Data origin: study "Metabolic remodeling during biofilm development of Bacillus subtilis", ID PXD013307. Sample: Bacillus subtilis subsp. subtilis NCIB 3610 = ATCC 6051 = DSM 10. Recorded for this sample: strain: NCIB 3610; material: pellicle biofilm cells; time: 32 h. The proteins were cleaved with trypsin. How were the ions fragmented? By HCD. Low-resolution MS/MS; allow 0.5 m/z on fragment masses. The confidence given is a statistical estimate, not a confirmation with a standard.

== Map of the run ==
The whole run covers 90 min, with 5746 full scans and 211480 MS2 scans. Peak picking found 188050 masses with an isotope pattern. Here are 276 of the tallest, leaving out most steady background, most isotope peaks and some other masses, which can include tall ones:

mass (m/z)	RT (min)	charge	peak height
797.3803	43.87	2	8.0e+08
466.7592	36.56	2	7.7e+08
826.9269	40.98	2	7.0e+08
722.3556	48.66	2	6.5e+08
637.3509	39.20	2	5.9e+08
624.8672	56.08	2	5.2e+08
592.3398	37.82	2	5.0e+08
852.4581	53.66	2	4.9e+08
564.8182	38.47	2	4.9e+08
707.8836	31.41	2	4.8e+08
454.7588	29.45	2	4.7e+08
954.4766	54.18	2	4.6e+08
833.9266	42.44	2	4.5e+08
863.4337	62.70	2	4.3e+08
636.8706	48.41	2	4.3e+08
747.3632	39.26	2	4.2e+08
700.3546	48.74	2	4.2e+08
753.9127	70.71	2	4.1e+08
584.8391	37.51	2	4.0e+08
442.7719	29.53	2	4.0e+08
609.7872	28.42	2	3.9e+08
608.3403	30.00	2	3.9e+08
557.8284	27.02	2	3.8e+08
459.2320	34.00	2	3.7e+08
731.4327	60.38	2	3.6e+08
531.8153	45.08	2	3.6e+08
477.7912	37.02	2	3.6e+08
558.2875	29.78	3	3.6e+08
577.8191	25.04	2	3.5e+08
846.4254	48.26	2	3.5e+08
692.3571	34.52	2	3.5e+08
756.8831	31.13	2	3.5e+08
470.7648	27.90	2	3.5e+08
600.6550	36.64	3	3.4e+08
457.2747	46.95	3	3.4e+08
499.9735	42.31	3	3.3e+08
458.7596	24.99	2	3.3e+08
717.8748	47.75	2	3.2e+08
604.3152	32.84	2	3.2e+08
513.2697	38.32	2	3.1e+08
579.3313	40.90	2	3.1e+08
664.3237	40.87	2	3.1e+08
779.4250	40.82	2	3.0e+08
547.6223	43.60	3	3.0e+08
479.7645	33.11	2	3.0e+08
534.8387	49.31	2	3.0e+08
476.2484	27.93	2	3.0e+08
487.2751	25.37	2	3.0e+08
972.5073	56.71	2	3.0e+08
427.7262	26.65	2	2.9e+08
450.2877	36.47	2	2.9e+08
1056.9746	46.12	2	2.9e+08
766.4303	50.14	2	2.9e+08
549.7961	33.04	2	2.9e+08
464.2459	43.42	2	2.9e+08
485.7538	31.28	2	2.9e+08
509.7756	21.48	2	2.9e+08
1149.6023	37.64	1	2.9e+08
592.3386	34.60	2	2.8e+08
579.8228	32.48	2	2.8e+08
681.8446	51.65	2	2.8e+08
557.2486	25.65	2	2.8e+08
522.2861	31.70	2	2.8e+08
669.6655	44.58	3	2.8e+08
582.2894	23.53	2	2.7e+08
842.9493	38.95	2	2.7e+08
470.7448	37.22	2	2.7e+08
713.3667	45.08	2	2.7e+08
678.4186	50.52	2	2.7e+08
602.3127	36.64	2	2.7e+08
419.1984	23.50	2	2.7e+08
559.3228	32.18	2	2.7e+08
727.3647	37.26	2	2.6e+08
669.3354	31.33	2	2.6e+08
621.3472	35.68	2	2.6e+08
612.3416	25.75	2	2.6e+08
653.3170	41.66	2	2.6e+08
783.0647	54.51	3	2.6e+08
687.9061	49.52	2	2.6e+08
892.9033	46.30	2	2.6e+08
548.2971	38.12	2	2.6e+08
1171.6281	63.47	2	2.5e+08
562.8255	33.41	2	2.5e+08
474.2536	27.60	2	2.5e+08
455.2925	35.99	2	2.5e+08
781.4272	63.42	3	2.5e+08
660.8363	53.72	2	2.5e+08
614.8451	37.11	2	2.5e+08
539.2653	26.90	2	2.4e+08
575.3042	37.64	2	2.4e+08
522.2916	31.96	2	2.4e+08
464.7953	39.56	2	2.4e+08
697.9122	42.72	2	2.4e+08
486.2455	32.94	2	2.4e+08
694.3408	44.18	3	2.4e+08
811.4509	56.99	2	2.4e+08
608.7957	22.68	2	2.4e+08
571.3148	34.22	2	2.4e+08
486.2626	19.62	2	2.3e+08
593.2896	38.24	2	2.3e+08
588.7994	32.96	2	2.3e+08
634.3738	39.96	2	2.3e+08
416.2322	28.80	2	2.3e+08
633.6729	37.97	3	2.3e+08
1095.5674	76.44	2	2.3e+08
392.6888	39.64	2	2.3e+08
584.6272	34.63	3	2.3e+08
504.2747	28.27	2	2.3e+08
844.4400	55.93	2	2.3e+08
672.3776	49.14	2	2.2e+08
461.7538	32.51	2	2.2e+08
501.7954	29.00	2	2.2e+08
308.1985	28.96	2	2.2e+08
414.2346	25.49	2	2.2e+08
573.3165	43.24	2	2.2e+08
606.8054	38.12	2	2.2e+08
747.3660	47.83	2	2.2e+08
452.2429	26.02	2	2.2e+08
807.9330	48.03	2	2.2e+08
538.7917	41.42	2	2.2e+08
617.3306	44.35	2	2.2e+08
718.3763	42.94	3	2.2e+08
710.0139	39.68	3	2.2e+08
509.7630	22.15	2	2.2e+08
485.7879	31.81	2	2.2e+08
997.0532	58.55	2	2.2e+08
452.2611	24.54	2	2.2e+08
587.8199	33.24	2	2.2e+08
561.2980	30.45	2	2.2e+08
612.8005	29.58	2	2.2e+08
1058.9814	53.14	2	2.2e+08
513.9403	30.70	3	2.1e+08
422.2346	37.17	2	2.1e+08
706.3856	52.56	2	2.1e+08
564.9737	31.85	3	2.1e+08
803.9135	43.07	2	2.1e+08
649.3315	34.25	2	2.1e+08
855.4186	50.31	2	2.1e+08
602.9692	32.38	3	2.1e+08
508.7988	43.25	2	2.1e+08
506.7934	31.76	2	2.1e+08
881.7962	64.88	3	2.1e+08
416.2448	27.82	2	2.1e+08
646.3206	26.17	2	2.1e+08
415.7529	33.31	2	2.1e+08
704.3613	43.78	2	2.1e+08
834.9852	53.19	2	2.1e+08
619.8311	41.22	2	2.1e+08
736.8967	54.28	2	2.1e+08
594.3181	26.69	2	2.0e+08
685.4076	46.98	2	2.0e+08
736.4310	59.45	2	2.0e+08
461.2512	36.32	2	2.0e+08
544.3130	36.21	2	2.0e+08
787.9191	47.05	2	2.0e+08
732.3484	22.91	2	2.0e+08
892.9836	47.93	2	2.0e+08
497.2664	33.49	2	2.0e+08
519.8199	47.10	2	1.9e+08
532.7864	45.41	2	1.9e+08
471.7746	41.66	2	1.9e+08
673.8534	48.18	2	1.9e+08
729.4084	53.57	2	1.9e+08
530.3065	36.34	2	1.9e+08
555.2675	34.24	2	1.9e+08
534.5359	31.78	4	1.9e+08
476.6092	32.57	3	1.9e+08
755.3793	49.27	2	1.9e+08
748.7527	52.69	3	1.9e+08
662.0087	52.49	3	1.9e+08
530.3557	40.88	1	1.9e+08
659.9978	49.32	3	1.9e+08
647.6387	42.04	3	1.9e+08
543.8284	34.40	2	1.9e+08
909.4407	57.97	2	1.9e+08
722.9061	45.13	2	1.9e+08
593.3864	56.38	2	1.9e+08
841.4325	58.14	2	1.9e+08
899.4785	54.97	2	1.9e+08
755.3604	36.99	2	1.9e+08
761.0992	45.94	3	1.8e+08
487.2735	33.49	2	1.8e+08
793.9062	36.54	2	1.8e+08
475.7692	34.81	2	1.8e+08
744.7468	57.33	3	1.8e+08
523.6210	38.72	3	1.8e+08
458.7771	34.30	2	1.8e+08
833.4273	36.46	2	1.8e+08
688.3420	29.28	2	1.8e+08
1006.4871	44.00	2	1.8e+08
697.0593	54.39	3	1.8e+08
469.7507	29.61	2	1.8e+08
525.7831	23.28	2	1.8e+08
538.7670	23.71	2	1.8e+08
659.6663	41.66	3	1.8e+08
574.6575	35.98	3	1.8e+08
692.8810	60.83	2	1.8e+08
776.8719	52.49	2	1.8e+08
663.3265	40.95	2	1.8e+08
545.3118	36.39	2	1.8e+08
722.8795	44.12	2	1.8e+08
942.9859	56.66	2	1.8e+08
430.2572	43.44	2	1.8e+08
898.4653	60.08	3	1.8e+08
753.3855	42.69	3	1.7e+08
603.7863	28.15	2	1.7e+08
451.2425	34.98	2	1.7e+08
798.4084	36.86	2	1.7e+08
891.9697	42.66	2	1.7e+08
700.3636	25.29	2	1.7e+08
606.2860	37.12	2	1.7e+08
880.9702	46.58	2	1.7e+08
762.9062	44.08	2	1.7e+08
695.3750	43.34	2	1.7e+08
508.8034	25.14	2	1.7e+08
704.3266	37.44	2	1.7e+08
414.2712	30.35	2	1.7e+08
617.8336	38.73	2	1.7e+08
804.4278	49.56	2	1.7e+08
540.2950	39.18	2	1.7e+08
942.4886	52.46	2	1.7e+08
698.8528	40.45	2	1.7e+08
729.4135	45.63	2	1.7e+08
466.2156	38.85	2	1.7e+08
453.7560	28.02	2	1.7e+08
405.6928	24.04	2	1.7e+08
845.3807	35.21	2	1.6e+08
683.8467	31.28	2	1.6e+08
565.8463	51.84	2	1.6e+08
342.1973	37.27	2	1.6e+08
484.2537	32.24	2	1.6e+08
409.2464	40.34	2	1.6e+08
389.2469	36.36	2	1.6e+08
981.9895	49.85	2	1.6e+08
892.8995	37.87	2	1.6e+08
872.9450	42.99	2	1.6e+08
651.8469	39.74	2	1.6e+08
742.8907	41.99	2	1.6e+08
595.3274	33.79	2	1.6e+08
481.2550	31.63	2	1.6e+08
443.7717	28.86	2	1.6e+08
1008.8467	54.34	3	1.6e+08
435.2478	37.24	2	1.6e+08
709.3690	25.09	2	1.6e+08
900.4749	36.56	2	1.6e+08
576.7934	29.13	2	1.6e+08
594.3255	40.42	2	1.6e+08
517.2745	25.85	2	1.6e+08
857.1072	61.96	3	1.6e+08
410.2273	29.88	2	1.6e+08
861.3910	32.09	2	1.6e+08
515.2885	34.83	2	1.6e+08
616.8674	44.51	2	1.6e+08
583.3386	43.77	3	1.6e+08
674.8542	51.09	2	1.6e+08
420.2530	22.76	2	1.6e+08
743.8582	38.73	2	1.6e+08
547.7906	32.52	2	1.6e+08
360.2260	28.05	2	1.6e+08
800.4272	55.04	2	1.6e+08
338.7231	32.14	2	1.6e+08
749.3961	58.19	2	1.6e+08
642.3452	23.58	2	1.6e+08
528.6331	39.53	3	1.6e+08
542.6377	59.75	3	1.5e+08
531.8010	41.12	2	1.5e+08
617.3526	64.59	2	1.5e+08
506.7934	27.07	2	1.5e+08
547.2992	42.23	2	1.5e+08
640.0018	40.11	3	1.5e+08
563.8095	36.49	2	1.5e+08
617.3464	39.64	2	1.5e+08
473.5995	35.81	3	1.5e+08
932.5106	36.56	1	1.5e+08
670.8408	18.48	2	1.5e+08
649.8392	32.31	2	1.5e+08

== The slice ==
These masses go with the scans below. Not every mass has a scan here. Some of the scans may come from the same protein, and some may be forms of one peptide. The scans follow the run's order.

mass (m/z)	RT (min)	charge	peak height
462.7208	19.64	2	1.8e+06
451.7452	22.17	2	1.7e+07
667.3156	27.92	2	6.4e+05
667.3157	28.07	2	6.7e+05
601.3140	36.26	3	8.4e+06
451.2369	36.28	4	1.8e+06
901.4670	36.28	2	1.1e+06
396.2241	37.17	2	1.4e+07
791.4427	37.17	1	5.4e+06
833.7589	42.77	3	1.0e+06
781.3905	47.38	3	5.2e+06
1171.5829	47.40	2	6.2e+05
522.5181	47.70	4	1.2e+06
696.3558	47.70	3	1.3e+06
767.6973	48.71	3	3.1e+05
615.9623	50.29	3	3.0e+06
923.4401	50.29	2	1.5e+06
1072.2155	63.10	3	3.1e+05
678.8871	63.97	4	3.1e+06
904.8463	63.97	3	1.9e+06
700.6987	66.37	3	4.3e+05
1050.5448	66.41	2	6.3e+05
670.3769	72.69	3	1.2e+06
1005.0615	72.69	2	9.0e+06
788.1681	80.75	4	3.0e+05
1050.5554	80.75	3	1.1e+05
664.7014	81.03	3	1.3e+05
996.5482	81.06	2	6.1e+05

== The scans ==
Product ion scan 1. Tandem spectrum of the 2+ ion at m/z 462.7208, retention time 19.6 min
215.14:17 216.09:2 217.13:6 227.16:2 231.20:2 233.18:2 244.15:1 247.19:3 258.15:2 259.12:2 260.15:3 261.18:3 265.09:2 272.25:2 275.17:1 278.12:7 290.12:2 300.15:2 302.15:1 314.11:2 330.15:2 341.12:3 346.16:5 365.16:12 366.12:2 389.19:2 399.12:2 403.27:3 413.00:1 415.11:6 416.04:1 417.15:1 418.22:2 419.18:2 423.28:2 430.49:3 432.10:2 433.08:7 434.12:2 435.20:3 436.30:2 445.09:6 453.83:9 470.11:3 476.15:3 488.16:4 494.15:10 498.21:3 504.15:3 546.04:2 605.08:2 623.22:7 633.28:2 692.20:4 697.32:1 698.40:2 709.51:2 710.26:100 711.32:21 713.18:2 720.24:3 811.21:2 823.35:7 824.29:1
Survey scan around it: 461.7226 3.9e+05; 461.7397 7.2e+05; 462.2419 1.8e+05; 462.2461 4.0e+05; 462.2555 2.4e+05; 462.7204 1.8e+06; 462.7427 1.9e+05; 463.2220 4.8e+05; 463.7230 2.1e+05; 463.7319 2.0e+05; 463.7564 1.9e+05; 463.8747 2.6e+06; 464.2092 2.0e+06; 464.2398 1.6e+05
Peak labels:
- b2+, 215.14
- y2-H2O+, 260.15
- y2+, 278.12
- y3+, 365.16
- y3+ isotope, 366.12
- precursor-H2O++, 453.83
- y4-H2O+, 476.15
- y4+, 494.15
- y5+, 623.22
- y6-H2O+, 692.20
- y6+, 710.26
- y6+ isotope, 711.32
- y7+, 823.35
- y7+ isotope, 824.29
Match: TLSEESMK [0.99]
Source protein: N-acetyldiaminopimelate deacetylase (ykuR, O34916)

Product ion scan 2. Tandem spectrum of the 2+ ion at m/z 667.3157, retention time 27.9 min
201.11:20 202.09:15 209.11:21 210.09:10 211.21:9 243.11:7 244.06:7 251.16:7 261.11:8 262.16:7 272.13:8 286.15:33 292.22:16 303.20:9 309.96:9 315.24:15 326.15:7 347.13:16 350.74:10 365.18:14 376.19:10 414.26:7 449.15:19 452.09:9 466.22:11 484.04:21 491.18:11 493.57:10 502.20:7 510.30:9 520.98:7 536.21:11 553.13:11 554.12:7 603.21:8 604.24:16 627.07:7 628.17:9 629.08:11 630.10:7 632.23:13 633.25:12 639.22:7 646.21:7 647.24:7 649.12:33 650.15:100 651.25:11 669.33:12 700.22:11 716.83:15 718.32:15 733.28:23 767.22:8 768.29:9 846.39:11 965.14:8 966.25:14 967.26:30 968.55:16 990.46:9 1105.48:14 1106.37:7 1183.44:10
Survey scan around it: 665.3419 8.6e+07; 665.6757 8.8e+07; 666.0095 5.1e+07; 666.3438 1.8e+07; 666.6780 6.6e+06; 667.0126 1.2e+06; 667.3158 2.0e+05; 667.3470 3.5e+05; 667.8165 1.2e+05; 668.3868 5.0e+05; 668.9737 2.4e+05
Peak labels:
- a2+, 201.11
- y2-H2O+, 244.06
- b3-H2O+, 326.15
- y3+, 376.19
- y4+, 491.18
- y10++, 553.13
- y5+, 604.24
- y6+, 733.28
- y7+, 846.39
- y9+, 990.46
- y10+, 1105.48
- y10+ isotope, 1106.37
Match: EVDGSIELDNSR [0.90]
Source protein: Uncharacterized oxidoreductase YccK (yccK, P46905)

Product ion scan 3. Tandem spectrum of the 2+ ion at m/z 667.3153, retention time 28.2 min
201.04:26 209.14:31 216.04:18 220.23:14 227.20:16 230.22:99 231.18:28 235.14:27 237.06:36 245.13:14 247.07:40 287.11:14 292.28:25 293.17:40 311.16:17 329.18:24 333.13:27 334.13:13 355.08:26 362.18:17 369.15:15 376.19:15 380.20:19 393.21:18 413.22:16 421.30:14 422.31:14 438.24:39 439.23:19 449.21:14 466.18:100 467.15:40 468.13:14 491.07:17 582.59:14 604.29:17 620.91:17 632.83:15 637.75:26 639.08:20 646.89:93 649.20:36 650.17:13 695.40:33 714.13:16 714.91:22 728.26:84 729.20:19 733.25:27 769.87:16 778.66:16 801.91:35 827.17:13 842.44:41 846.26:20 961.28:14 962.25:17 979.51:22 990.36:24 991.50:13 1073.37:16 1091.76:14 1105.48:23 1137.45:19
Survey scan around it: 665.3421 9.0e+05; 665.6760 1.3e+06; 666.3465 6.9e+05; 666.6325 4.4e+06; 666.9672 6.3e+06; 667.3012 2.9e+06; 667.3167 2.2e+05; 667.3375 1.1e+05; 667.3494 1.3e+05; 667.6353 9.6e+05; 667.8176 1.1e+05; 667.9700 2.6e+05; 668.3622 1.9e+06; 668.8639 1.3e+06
The same precursor as scan 2 and at about the same time. The peaks in common include that scan's y3+, y4+, y5+, y6+, y7+, y9+ and y10+.
Peak labels:
- a2+, 201.04
- y2-NH3+, 245.13
- y3+, 376.19
- y4+, 491.07
- y5+, 604.29
- y6+, 733.25
- y7+, 846.26
- y9+, 990.36
- y9+ isotope, 991.50
- y10+, 1105.48
Match: EVDGSIELDNSR [0.90]
Source protein: Uncharacterized oxidoreductase YccK (yccK, P46905)

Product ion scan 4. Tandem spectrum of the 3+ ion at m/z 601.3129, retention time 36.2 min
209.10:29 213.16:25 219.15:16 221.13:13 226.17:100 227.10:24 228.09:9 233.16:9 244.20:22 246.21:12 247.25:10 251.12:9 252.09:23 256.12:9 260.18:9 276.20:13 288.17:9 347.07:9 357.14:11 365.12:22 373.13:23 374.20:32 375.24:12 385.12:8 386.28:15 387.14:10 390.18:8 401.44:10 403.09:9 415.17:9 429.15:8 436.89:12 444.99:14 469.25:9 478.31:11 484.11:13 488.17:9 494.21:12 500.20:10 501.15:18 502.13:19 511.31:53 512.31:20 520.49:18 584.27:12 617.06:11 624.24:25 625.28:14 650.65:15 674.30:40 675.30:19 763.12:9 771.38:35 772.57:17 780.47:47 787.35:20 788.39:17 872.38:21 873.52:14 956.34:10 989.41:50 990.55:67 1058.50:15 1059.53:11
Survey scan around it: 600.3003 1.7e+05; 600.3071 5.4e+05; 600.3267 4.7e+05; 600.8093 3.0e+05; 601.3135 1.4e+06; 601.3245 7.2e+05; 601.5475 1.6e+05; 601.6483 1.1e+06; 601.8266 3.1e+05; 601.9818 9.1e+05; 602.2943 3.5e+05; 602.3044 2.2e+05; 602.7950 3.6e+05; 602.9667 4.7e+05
Peak labels:
- b2-H2O+ or b4-H2O++, 226.17
- b2+, 244.20
- y2+, 260.18
- y3-NH3+, 357.14
- y3+, 374.20
- b7++, 401.44
- y7++, 436.89
- b4+, 469.25
- y4-NH3+, 494.21
- y8++, 501.15
- y4+, 511.31
- y4+ isotope, 512.31
- y5+, 624.24
- y6+, 771.38
- y6+ isotope, 772.57
- y7+, 872.38
- y7+ isotope, 873.52
- y9+, 1058.50
- y9+ isotope, 1059.53
Match: DKPQFQGETFIHNLK [0.99]
Source protein: Uncharacterized oxidoreductase YccK (yccK, P46905)

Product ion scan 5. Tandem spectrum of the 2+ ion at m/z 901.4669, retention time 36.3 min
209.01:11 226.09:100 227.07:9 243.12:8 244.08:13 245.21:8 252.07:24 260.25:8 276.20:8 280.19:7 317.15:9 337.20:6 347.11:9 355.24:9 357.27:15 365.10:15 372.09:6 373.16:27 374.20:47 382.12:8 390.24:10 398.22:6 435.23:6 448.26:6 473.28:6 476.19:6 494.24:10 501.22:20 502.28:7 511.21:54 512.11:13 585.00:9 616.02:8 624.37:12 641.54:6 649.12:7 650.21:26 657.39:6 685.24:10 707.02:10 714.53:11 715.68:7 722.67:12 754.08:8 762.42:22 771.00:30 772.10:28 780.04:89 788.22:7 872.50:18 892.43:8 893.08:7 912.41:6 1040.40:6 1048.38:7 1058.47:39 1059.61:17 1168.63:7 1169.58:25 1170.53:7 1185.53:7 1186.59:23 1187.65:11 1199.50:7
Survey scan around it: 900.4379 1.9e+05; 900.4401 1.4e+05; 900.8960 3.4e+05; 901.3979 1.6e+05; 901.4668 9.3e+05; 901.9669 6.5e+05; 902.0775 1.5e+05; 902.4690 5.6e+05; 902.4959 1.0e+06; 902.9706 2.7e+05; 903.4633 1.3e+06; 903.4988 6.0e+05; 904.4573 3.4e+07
The same neutral mass as scan 4, in a different charge state and at about the same time. Recurring here: that scan's b2+, y2+, y3+, y4+, y5+, y7+, y8++ and y9+.
Peak labels:
- b2-H2O+, 226.09
- y2-NH3+, 243.12
- b2+, 244.08
- y2+, 260.25
- y3-NH3+, 357.27
- y3+, 374.20
- y4-NH3+, 494.24
- y8++, 501.22
- y4+, 511.21
- y4+ isotope, 512.11
- y5+, 624.37
- y13-H2O++, 771.00
- y13++, 780.04
- y7+, 872.50
- precursor-H2O++, 892.43
- b8-H2O+, 912.41
- y9+, 1058.47
- y9+ isotope, 1059.61
- y10-H2O+, 1168.63
- y10-NH3+, 1169.58
- y10-NH3+ isotope, 1170.53
- y10+, 1186.59
- y10+ isotope, 1187.65
Match: DKPQFQGETFIHNLK [0.99]
Source protein: Uncharacterized oxidoreductase YccK (yccK, P46905)

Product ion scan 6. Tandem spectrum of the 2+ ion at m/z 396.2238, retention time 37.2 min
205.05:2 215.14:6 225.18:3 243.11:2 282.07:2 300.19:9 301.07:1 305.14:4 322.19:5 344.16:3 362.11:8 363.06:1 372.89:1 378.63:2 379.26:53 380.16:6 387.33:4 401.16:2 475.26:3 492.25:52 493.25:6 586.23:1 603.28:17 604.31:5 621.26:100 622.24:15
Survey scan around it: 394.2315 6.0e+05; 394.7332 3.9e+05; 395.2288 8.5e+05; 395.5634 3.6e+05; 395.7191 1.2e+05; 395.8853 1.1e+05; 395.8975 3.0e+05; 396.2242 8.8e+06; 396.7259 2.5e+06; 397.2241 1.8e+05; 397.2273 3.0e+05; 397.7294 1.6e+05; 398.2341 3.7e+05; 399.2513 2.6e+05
Peak labels:
- b3+, 300.19
- y2-NH3+, 305.14
- y2+, 322.19
- y3-NH3+, 362.11
- y3-NH3+ isotope, 363.06
- y3+, 379.26
- y3+ isotope, 380.16
- precursor-H2O++, 387.33
- y4-NH3+, 475.26
- y4+, 492.25
- y4+ isotope, 493.25
- y5-H2O+, 603.28
- y5+, 621.26
- y5+ isotope, 622.24
Match: GIEIGFR [0.90]
Source protein: N-acetyldiaminopimelate deacetylase (ykuR, O34916)

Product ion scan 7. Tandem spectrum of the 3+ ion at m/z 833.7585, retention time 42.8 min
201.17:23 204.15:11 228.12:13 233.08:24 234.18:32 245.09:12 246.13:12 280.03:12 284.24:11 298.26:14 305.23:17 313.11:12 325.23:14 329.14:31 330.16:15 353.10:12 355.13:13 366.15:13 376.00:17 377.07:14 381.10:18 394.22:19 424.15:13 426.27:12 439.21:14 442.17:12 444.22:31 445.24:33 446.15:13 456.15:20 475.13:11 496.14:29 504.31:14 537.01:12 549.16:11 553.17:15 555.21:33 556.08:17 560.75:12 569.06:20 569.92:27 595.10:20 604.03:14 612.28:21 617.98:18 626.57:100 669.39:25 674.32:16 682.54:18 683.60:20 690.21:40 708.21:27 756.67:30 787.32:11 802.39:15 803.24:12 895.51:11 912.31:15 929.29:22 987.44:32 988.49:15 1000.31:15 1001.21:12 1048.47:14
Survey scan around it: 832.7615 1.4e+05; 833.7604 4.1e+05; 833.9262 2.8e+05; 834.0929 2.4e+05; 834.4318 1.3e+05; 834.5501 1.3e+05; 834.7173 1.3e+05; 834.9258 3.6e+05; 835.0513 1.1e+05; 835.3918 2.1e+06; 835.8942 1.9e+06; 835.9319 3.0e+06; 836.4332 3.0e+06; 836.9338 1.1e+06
Peak labels:
- y2+, 204.15
- y3+, 305.23
- b8++, 394.22
- b9++, 444.22
- y5+, 549.16
- b13++, 626.57
- b15++, 756.67
- b8+, 787.32
- y9+, 987.44
- y9+ isotope, 988.49
Match: RIGFGANAVGGHNLFPNLNDETGK selected as M+1 [0.70]
Source protein: Uncharacterized oxidoreductase YccK (yccK, P46905), if the peptide is right

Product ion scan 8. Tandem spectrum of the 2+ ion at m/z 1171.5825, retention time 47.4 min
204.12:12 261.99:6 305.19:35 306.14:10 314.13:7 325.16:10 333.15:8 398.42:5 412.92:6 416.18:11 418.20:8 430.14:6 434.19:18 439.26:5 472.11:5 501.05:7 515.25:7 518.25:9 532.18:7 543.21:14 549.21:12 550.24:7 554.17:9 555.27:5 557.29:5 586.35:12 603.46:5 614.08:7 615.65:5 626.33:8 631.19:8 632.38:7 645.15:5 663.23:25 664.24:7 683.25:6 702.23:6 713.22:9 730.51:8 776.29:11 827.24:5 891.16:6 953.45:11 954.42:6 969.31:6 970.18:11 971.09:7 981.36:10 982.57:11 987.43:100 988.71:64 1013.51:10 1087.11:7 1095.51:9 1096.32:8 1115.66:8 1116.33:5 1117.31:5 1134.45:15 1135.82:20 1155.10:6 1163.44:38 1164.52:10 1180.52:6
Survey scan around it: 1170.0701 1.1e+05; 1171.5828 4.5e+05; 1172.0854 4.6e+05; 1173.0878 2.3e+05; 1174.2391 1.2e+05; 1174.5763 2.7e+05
Peak labels:
- y2+, 204.12
- y3+, 305.19
- y4-H2O+, 416.18
- a5+, 418.20
- y4+, 434.19
- b6-NH3+, 543.21
- y5+, 549.21
- b7+, 631.19
- y6+, 663.23
- y6+ isotope, 664.24
- b8-NH3+, 713.22
- b8+, 730.51
- y7+, 776.29
- b10-NH3+, 827.24
- a11+, 953.45
- b11+, 981.36
- y9+, 987.43
- b12+, 1095.51
- y10+, 1134.45
- precursor-NH3++, 1163.44
Match: IGFGANAVGGHNLFPNLNDETGK [0.99]
Source protein: Uncharacterized oxidoreductase YccK (yccK, P46905)

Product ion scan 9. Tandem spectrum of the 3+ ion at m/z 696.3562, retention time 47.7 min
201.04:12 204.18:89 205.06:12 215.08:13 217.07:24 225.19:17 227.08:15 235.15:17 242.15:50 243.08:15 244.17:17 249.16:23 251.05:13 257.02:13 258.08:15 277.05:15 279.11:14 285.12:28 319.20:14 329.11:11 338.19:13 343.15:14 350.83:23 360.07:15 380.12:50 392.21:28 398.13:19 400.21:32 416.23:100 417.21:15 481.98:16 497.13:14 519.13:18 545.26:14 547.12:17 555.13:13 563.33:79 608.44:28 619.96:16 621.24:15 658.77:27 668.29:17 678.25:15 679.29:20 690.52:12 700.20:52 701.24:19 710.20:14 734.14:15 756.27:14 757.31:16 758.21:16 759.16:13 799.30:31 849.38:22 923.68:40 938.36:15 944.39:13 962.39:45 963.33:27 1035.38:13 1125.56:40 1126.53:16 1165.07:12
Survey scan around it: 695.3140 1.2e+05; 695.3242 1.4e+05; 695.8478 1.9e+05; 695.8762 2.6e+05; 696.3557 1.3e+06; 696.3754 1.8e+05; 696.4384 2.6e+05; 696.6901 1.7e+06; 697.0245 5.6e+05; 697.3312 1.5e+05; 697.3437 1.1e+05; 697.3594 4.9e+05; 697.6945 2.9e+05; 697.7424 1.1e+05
Peak labels:
- y2+, 204.18
- b2-NH3+, 225.19
- b2+, 242.15
- y3+, 319.20
- b3+, 343.15
- y6++, 350.83
- y4-H2O+, 398.13
- y7++, 400.21
- y4+, 416.23
- y4+ isotope, 417.21
- y8++ or b8++, 481.98
- y5-H2O+, 545.26
- y10++, 619.96
- b5+, 621.24
- precursor-H2O+++, 690.52
- y6+, 700.20
- y6+ isotope, 701.24
- y12++ or b6+, 734.14
- y7+, 799.30
- b7+, 849.38
- y15++, 923.68
- y8+ or b8+, 962.39
- y9+ or b9+, 1125.56
Match: LKTDYIDLYYVHFPDGK [0.99]
Source protein: Uncharacterized oxidoreductase YccK (yccK, P46905)

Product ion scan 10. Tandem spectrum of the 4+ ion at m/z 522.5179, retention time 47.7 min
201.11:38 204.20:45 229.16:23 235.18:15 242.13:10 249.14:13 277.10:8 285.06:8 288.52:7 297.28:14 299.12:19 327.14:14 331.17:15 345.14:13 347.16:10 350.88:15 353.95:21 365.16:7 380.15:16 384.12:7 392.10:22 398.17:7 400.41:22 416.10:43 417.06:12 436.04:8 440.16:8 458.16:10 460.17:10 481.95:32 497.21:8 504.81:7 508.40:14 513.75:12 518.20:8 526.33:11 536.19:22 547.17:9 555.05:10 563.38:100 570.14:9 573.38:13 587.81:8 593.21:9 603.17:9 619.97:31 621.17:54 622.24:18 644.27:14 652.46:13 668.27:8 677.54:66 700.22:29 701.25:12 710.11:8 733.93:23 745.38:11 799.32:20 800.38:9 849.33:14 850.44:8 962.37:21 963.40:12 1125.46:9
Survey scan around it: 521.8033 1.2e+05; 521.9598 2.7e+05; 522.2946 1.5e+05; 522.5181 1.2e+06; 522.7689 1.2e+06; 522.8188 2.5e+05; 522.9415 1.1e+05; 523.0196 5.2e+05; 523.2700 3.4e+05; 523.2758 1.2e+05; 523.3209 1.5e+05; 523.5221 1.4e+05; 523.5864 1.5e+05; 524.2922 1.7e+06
Same neutral mass as scan 9, in a different charge state and at about the same time. The peaks in common include scan 9's b2+, b5+, b7+, y2+, y4+, y6+, y7+ and y10++.
Peak labels:
- y2+, 204.20
- b2+, 242.13
- y4-H2O+, 398.17
- y4+, 416.10
- y4+ isotope, 417.06
- b4-H2O+, 440.16
- b4+, 458.16
- b8++ or y8++, 481.95
- precursor-H2O++++, 518.20
- b9++ or y9++, 563.38
- a5+, 593.21
- b5-H2O+, 603.17
- y10++, 619.97
- b5+, 621.17
- b5+ isotope, 622.24
- y11++, 677.54
- y6+, 700.22
- y6+ isotope, 701.25
- y12++, 733.93
- y7+, 799.32
- y7+ isotope, 800.38
- b7+, 849.33
- b7+ isotope, 850.44
- y8+ or b8+, 962.37
- y9+ or b9+, 1125.46
Match: LKTDYIDLYYVHFPDGK [0.99]
Source protein: Uncharacterized oxidoreductase YccK (yccK, P46905)

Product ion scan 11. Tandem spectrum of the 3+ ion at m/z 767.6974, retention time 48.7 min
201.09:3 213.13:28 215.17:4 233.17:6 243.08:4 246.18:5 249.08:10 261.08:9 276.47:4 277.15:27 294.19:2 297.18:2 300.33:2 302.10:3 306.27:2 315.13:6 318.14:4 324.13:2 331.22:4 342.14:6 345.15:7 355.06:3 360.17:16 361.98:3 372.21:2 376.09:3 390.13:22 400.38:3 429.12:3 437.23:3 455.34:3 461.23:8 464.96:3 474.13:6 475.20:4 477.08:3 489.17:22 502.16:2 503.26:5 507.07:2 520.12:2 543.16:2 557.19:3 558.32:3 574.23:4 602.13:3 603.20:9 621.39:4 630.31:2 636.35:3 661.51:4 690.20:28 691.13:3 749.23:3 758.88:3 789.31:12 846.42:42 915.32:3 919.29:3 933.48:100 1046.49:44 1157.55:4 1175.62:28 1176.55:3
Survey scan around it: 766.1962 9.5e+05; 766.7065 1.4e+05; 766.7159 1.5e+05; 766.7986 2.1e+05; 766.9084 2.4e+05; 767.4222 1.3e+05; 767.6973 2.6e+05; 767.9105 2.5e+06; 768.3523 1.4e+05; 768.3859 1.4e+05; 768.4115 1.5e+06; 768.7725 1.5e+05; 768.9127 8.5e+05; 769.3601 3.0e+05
Peak labels:
- y2-NH3+, 201.09
- b2-H2O+, 243.08
- b2+, 261.08
- b3+, 318.14
- y3+, 355.06
Match: YPGFMFWLGADSEHGLHHAK selected as M+1 [0.55]
Source protein: N-acetyldiaminopimelate deacetylase (ykuR, O34916), if the peptide is right

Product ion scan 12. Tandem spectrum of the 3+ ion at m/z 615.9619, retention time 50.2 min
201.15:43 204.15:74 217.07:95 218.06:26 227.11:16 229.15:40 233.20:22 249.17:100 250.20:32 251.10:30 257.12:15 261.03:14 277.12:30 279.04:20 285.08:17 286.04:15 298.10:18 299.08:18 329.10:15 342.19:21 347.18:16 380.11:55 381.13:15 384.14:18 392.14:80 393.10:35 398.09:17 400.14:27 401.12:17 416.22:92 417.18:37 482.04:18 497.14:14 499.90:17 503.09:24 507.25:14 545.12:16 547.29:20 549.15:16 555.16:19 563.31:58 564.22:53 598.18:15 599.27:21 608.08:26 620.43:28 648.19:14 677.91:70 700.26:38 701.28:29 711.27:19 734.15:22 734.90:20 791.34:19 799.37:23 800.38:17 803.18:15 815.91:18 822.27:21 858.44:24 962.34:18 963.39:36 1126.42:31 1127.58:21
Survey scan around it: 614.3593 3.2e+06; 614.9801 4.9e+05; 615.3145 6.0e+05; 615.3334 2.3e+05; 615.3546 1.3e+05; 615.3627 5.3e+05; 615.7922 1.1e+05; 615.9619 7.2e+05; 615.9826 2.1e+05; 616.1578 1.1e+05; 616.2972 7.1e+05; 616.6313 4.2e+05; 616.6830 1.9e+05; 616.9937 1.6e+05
Relative to scan 10, this peptide measures about 241.18 Da lighter. Recurring here: scan 10's y2+, y4+, y6+, y7+ and y12++. Shifted by that mass: scan 10's b4+ to 217.07 (b2+ here), b5+ to 380.11 (b3+ here).
Peak labels:
- y2+, 204.15
- b2+, 217.07
- b3+, 380.11
- b3+ isotope, 381.13
- y7++, 400.14
- y4+, 416.22
- y8++, 482.04
- y5+, 563.31
- y6+, 700.26
- y12++, 734.15
- y7+, 799.37
- y8+, 962.34
Match: TDYIDLYYVHFPDGK [0.99]
Source protein: Uncharacterized oxidoreductase YccK (yccK, P46905)

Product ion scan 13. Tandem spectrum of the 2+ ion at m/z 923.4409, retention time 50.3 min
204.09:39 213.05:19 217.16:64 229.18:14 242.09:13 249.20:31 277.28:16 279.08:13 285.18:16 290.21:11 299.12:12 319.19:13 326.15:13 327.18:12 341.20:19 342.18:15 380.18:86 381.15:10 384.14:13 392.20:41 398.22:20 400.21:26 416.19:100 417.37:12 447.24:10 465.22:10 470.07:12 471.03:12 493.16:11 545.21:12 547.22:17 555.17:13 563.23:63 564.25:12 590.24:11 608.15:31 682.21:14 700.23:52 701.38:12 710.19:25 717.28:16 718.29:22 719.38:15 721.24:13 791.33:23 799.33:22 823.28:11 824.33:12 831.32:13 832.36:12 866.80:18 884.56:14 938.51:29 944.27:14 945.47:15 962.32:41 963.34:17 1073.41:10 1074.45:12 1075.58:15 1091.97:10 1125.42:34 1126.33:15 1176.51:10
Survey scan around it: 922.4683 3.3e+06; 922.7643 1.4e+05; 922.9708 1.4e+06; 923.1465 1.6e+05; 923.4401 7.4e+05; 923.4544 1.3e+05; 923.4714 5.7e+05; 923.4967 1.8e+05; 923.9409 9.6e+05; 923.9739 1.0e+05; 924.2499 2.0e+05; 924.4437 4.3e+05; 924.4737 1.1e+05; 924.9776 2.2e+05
Same neutral mass as scan 12, at another charge and at about the same time. Shared peaks include that scan's b3+, y2+, y4+, y5+, y6+, y7+, y7++ and y8+.
Peak labels:
- y2+, 204.09
- b2+, 217.16
- y3+, 319.19
- b3+, 380.18
- b3+ isotope, 381.15
- y7++, 400.21
- y4+, 416.19
- y4+ isotope, 417.37
- a4+, 465.22
- b4+, 493.16
- y5-H2O+, 545.21
- y5+, 563.23
- y5+ isotope, 564.25
- b5-H2O+, 590.24
- b5+, 608.15
- y6+, 700.23
- y6+ isotope, 701.38
- b6+, 721.24
- y7+, 799.33
- y8+, 962.32
- y8+ isotope, 963.34
- y9+, 1125.42
- y9+ isotope, 1126.33
Match: TDYIDLYYVHFPDGK [0.99]
Source protein: Uncharacterized oxidoreductase YccK (yccK, P46905)

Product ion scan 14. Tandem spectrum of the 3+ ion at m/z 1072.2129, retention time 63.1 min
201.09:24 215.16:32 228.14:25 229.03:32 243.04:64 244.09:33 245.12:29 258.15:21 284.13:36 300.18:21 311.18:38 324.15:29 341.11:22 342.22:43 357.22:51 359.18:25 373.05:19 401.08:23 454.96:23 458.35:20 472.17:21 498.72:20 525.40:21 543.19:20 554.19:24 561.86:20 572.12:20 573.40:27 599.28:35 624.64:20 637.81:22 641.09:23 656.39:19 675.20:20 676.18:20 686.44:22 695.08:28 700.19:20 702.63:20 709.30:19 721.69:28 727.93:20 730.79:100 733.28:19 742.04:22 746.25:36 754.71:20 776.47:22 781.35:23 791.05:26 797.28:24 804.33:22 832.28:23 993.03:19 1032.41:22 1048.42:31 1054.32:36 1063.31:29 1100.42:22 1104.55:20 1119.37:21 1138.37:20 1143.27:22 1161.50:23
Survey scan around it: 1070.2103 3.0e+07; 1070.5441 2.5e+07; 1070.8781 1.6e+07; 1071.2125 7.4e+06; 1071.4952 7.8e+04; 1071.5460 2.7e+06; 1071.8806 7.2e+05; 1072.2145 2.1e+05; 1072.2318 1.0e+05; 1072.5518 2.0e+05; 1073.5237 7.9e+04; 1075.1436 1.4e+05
Peak labels: no ion series assigned
Match: no confident match

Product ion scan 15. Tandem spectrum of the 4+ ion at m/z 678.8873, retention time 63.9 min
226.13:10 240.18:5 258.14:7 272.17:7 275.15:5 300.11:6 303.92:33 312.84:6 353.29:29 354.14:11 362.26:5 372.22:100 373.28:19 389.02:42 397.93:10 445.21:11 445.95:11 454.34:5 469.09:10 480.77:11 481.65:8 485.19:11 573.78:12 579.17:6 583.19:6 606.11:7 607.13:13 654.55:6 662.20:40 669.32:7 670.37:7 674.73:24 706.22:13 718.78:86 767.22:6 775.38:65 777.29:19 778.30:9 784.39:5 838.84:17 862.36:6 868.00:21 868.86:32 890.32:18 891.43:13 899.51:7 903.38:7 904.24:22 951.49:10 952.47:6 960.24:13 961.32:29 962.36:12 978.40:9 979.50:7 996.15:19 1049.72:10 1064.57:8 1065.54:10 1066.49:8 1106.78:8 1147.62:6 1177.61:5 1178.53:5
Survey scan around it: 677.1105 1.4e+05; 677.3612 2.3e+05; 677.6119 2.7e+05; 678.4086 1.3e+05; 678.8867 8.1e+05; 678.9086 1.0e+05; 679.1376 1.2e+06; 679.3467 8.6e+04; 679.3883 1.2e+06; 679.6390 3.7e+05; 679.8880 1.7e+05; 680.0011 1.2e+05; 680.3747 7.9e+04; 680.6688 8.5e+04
Peak labels:
- y3-NH3+, 258.14
- y3+, 275.15
- b6++, 312.84
- b7++, 362.26
- y4+, 372.22
- y4+ isotope, 373.28
- b8++, 397.93
- b9++, 454.34
- b5-H2O+, 469.09
- y5+, 485.19
- y16+++, 579.17
- y13++, 662.20
- y7+, 669.32
- precursor-H2O++++, 674.73
- y14++, 718.78
- y15++, 775.38
- b8-NH3+, 777.29
- b8-NH3+ isotope, 778.30
- y8+, 784.39
- y24+++, 838.84
- y25+++, 862.36
- y16++, 868.00
- b17-H2O++, 899.51
- y18++, 960.24
- b10+, 978.40
- b10+ isotope, 979.50
- y11+, 1065.54
- y11+ isotope, 1066.49
- b11-NH3+, 1147.62
Match: QADTAHVALAWLLTRPAIDAIIPGAK [0.99]
Source protein: Uncharacterized oxidoreductase YccK (yccK, P46905)

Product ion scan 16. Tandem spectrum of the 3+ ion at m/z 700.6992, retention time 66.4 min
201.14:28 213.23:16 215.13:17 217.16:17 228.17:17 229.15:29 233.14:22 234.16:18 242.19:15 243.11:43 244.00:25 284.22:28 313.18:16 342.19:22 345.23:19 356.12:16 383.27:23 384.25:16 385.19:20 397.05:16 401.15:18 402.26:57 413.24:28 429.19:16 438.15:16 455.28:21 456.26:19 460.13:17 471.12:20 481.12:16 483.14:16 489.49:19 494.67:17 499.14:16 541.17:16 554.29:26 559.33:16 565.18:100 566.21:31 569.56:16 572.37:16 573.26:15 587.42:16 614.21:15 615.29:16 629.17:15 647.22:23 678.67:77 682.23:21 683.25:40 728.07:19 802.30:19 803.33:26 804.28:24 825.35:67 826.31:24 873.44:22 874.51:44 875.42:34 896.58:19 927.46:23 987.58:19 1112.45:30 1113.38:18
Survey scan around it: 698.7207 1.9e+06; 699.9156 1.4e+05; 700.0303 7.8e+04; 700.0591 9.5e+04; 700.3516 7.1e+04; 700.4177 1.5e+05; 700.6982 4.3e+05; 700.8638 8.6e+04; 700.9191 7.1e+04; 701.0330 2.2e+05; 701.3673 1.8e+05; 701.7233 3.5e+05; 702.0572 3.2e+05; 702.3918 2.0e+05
Peak labels:
- y3+, 345.23
- y4-NH3+, 385.19
- b4+, 401.15
- y4+, 402.26
- y7++, 413.24
- b10++, 494.67
- y5+, 565.18
- y5+ isotope, 566.21
- b7+, 614.21
- y7+, 825.35
- y7+ isotope, 826.31
- y8+, 896.58
- y10+, 1112.45
- y10+ isotope, 1113.38
Match: TALDGGVNFIDTAFIYGLGR [0.99]
Source protein: Uncharacterized oxidoreductase YccK (yccK, P46905)

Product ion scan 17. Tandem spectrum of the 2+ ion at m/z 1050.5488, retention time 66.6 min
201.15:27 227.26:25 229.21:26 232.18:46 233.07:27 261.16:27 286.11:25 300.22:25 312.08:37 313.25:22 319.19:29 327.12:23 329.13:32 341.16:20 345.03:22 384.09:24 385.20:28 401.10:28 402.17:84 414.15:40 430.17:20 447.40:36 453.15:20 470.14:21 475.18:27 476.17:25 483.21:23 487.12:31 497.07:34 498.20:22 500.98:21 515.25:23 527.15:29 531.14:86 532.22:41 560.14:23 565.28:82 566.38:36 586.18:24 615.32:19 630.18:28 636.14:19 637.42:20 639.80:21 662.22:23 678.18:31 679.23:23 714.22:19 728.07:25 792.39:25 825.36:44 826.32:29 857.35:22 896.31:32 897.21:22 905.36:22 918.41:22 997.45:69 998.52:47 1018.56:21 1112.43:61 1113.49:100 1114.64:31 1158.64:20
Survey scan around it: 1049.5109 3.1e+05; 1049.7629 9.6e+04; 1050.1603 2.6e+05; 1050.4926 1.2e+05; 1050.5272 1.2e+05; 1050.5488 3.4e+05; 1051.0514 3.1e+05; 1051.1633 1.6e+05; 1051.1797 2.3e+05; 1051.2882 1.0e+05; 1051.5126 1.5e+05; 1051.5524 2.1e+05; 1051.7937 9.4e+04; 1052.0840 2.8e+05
The same neutral mass as scan 16, at another charge and at about the same time. Shared peaks include that scan's b4+, y3+, y4+, y5+, y7+, y8+ and y10+.
Peak labels:
- y2+, 232.18
- b3+, 286.11
- y3-H2O+, 327.12
- y3+, 345.03
- y4-H2O+ or b4-NH3+, 384.09
- y4-NH3+, 385.20
- b4+, 401.10
- y4+, 402.17
- a5+, 430.17
- a6+, 487.12
- b6-H2O+, 497.07
- b6+, 515.25
- y5+, 565.28
- y5+ isotope, 566.38
- a7+, 586.18
- y6+, 678.18
- b8+, 728.07
- y7+, 825.36
- y7+ isotope, 826.32
- b9-H2O+, 857.35
- y8+, 896.31
- y8+ isotope, 897.21
- y9+, 997.45
- y9+ isotope, 998.52
- y10+, 1112.43
Match: TALDGGVNFIDTAFIYGLGR [0.90]
Source protein: Uncharacterized oxidoreductase YccK (yccK, P46905)

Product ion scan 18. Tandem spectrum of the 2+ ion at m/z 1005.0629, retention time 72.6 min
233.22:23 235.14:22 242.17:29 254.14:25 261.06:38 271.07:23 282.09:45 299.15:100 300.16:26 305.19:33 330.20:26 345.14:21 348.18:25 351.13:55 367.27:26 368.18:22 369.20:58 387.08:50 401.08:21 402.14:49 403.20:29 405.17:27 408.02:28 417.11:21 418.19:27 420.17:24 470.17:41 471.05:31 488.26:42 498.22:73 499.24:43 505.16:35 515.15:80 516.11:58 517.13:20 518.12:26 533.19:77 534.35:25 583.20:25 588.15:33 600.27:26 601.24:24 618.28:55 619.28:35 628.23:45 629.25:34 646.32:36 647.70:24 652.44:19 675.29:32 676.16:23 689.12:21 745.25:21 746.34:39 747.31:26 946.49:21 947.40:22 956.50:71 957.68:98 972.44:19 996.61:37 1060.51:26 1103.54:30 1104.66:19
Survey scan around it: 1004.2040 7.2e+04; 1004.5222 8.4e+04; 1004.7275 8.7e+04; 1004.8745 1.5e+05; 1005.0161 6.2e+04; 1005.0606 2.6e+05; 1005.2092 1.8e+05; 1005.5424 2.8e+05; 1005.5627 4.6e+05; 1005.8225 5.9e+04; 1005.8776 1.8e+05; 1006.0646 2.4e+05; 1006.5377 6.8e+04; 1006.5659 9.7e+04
Peak labels:
- a3+, 271.07
- b3-NH3+, 282.09
- b3+, 299.15
- y3+, 305.19
- y4+, 418.19
- a5+, 505.16
- b5-H2O+, 515.15
- b5+, 533.19
- b5+ isotope, 534.35
- a6+, 618.28
- b6-H2O+, 628.23
- b6+, 646.32
- y7+, 675.29
- y8+, 746.34
- y10+, 956.50
- y11+, 1103.54
- y11+ isotope, 1104.66
Match: QGISFIPYFPLASGLLTGK [0.99]
Source protein: Uncharacterized oxidoreductase YccK (yccK, P46905)

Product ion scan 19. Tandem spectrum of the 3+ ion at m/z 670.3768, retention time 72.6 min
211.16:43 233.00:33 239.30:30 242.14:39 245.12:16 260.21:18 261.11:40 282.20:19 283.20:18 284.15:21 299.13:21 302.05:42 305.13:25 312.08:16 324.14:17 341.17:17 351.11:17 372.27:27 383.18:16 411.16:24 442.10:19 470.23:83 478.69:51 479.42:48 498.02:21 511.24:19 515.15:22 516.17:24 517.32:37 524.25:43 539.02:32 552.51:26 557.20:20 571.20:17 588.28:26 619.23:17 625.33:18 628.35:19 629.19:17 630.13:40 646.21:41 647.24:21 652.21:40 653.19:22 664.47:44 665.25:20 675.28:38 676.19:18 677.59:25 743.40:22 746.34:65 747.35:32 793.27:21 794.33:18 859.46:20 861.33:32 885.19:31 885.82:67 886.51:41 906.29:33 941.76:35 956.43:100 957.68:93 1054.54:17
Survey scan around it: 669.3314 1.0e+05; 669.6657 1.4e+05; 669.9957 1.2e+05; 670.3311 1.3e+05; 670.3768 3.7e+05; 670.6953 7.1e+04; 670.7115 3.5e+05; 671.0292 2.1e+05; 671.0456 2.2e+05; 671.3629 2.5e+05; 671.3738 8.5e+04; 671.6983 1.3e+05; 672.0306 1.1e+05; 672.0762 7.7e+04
Same neutral mass as scan 18, at another charge and at about the same time. Recurring here: that scan's b3+, b6+, y3+, y7+, y8+ and y10+.
Peak labels:
- b3+, 299.13
- y3+, 305.13
- y10++, 478.69
- b5-H2O+, 515.15
- b5-NH3+, 516.17
- y11++, 552.51
- y6-NH3+, 571.20
- y6+, 588.28
- b6+, 646.21
- b6+ isotope, 647.24
- precursor-H2O+++, 664.47
- y7+, 675.28
- y7+ isotope, 676.19
- b7+, 743.40
- y8+, 746.34
- y8+ isotope, 747.35
- y9+, 859.46
- b8+, 906.29
- y10+, 956.43
Match: QGISFIPYFPLASGLLTGK [0.99]
Source protein: Uncharacterized oxidoreductase YccK (yccK, P46905)

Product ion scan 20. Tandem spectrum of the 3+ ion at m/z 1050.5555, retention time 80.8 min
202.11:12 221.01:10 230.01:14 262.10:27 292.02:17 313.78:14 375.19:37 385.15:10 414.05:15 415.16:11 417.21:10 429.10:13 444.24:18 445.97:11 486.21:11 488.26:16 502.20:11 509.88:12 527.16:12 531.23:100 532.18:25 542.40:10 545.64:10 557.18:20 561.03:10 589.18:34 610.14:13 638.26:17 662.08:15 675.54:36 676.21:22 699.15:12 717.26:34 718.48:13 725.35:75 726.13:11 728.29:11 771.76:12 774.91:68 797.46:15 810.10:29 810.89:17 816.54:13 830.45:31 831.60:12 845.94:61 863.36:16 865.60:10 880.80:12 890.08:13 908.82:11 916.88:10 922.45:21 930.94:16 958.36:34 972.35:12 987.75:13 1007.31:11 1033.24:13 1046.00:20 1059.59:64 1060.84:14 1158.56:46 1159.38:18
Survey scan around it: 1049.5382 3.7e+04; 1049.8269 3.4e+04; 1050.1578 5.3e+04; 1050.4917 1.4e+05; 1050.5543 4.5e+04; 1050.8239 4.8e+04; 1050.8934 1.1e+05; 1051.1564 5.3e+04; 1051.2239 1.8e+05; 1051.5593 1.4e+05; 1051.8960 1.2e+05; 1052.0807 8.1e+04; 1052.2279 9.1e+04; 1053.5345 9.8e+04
Peak labels:
- y2+, 262.10
- y3+, 375.19
- y4+, 488.26
- b6+, 557.18
- y5+, 589.18
- b12++, 610.14
- b13++, 675.54
- y6+, 717.26
- b14++, 725.35
- b15++, 774.91
- y7+, 830.45
- y7+ isotope, 831.60
- b17++, 845.94
- b19-H2O++, 930.94
- y8+, 958.36
- b21++, 1046.00
- y9+, 1059.59
- y10+, 1158.56
- y10+ isotope, 1159.38
Match: GGHAAYPHLAEDMVVAASTLVTQLQTIISR [0.98]
Source protein: N-acetyldiaminopimelate deacetylase (ykuR, O34916)

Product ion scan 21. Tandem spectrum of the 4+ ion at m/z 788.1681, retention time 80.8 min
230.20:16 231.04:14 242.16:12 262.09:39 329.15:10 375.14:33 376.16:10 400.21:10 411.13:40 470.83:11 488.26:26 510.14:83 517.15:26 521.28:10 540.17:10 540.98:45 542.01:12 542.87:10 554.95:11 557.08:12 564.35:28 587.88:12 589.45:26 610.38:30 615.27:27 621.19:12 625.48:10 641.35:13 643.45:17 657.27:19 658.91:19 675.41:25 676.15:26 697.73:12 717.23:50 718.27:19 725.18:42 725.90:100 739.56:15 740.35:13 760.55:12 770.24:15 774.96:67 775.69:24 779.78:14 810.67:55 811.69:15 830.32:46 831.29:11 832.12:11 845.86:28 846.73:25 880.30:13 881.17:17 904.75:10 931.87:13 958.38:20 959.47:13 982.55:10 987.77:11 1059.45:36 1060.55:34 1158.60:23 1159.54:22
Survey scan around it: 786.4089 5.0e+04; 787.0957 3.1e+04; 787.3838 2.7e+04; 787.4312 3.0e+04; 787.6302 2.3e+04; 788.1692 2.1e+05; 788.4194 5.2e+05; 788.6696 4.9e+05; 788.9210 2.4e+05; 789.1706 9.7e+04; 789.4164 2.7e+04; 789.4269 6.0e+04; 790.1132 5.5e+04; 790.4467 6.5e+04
The same neutral mass as scan 20, in a different charge state and at about the same time. Shared peaks include that scan's y3+, y4+, y5+, y6+, y7+, y8+, y9+ and y10+.
Peak labels:
- y2+, 262.09
- y3+, 375.14
- y3+ isotope, 376.16
- y4+, 488.26
- b6+, 557.08
- y5+, 589.45
- b12++, 610.38
- y6+, 717.23
- y6+ isotope, 718.27
- b14++, 725.18
- b15++, 774.96
- b16++, 810.67
- y7+, 830.32
- y7+ isotope, 831.29
- b17++, 845.86
- y8+, 958.38
- y8+ isotope, 959.47
- y9+, 1059.45
- y10+, 1158.60
Match: GGHAAYPHLAEDMVVAASTLVTQLQTIISR [0.99]
Source protein: N-acetyldiaminopimelate deacetylase (ykuR, O34916)

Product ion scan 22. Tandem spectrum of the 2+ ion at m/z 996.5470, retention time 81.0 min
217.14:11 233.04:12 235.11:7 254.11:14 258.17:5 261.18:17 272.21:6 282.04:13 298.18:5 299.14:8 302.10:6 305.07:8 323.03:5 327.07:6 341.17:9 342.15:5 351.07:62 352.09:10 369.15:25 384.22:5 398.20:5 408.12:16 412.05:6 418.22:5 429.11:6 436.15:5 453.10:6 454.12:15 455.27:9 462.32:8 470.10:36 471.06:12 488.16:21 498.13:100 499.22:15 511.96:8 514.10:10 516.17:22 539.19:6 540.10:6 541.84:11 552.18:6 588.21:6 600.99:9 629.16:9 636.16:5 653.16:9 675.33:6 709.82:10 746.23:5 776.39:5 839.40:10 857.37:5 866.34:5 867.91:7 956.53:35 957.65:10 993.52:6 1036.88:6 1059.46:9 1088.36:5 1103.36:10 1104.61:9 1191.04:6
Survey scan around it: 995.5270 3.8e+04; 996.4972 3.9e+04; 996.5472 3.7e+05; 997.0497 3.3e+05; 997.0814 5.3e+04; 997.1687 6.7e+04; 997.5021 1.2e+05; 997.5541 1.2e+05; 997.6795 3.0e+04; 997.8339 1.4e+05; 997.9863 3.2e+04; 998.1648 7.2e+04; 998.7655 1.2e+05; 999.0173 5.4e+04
Relative to scan 19, this peptide measures about 17.03 Da lighter. Shared peaks include scan 19's y3+, y6+, y7+, y8+, y10+ and y11++. Moved by the same mass: that scan's b3+ to 282.04, b6+ to 629.16.
Peak labels:
- a3+, 254.11
- b3+, 282.04
- y3+, 305.07
- a4+, 341.17
- b4-H2O+, 351.07
- b4+, 369.15
- y4+, 418.22
- a5+, 488.16
- b5-H2O+, 498.13
- b5+, 516.17
- y11++, 552.18
- y6+, 588.21
- b6+, 629.16
- y7+, 675.33
- y8+, 746.23
- y10+, 956.53
- y10+ isotope, 957.65
Match: (-17.03)-QGISFIPYFPLASGLLTGK [0.99]
Source protein: Uncharacterized oxidoreductase YccK (yccK, P46905)

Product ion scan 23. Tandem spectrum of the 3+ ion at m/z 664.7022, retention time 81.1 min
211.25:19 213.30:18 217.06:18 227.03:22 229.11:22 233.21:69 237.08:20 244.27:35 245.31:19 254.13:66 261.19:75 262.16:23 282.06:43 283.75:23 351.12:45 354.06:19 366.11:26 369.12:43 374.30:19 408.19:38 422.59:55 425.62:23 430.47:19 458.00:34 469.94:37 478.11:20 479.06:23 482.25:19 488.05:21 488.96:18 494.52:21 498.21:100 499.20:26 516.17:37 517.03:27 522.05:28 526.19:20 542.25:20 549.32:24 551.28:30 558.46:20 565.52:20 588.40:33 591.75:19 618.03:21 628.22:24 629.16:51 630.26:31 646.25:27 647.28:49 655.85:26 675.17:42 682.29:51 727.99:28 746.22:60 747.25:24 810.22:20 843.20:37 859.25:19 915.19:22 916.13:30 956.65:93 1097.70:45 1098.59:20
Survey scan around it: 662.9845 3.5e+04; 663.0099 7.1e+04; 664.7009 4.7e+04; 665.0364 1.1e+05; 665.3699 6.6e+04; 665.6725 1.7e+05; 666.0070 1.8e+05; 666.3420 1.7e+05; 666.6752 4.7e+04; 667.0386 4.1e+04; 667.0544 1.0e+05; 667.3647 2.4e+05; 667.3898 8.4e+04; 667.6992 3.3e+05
Same neutral mass as scan 22, in a different charge state and at about the same time. Recurring here: that scan's b3+, b4+, b5+, b6+, y6+, y7+, y8+ and y10+.
Peak labels:
- a3+, 254.13
- b3+, 282.06
- b4-H2O+, 351.12
- b4+, 369.12
- y9++, 430.47
- y10++, 479.06
- b5-H2O+, 498.21
- b5-H2O+ isotope, 499.20
- b5+, 516.17
- y6+, 588.40
- b6+, 629.16
- y7+, 675.17
- y13++, 682.29
- y8+, 746.22
- y8+ isotope, 747.25
- y10+, 956.65
Match: (-17.03)-QGISFIPYFPLASGLLTGK [0.99]
Source protein: Uncharacterized oxidoreductase YccK (yccK, P46905)

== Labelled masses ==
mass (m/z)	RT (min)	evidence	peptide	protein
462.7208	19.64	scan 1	TLSEESMK	ykuR
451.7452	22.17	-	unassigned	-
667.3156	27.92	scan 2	EVDGSIELDNSR	yccK
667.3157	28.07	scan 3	EVDGSIELDNSR	yccK
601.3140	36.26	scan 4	DKPQFQGETFIHNLK	yccK
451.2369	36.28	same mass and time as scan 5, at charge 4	DKPQFQGETFIHNLK	yccK
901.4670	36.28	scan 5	DKPQFQGETFIHNLK	yccK
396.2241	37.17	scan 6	GIEIGFR	ykuR
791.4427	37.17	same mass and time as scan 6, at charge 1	GIEIGFR	ykuR
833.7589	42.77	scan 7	RIGFGANAVGGHNLFPNLNDETGK selected as M+1 (uncertain)	yccK, if the peptide is right
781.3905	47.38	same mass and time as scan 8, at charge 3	IGFGANAVGGHNLFPNLNDETGK	yccK
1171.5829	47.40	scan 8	IGFGANAVGGHNLFPNLNDETGK	yccK
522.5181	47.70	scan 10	LKTDYIDLYYVHFPDGK	yccK
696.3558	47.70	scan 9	LKTDYIDLYYVHFPDGK	yccK
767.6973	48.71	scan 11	YPGFMFWLGADSEHGLHHAK selected as M+1 (uncertain)	ykuR, if the peptide is right
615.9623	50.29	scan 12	TDYIDLYYVHFPDGK	yccK
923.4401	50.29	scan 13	TDYIDLYYVHFPDGK	yccK
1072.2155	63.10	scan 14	unassigned	-
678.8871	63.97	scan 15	QADTAHVALAWLLTRPAIDAIIPGAK	yccK
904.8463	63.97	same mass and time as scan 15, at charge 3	QADTAHVALAWLLTRPAIDAIIPGAK	yccK
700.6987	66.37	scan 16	TALDGGVNFIDTAFIYGLGR	yccK
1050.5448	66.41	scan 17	TALDGGVNFIDTAFIYGLGR	yccK
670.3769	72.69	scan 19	QGISFIPYFPLASGLLTGK	yccK
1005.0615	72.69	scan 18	QGISFIPYFPLASGLLTGK	yccK
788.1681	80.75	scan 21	GGHAAYPHLAEDMVVAASTLVTQLQTIISR	ykuR
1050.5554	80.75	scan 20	GGHAAYPHLAEDMVVAASTLVTQLQTIISR	ykuR
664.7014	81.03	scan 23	(-17.03)-QGISFIPYFPLASGLLTGK	yccK
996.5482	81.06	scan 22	(-17.03)-QGISFIPYFPLASGLLTGK	yccK

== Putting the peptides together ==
- Scans 1, 6, 20 and 21: 3 peptides of N-acetyldiaminopimelate deacetylase (ykuR, O34916). These scans cover residues 186-215, 251-258 and 270-276 of its 374 residues. Scan 11 may belong here too.
- Scans 2, 3, 4, 5, 8, 9, 10, 12, 13, 15, 16, 17, 18, 19, 22 and 23: 8 peptides of Uncharacterized oxidoreductase YccK (yccK, P46905). These scans cover residues 17-39, 44-63, 91-102, 116-132, 198-216, 229-243 and 256-281 of its 310 residues. Scan 7 may belong here too.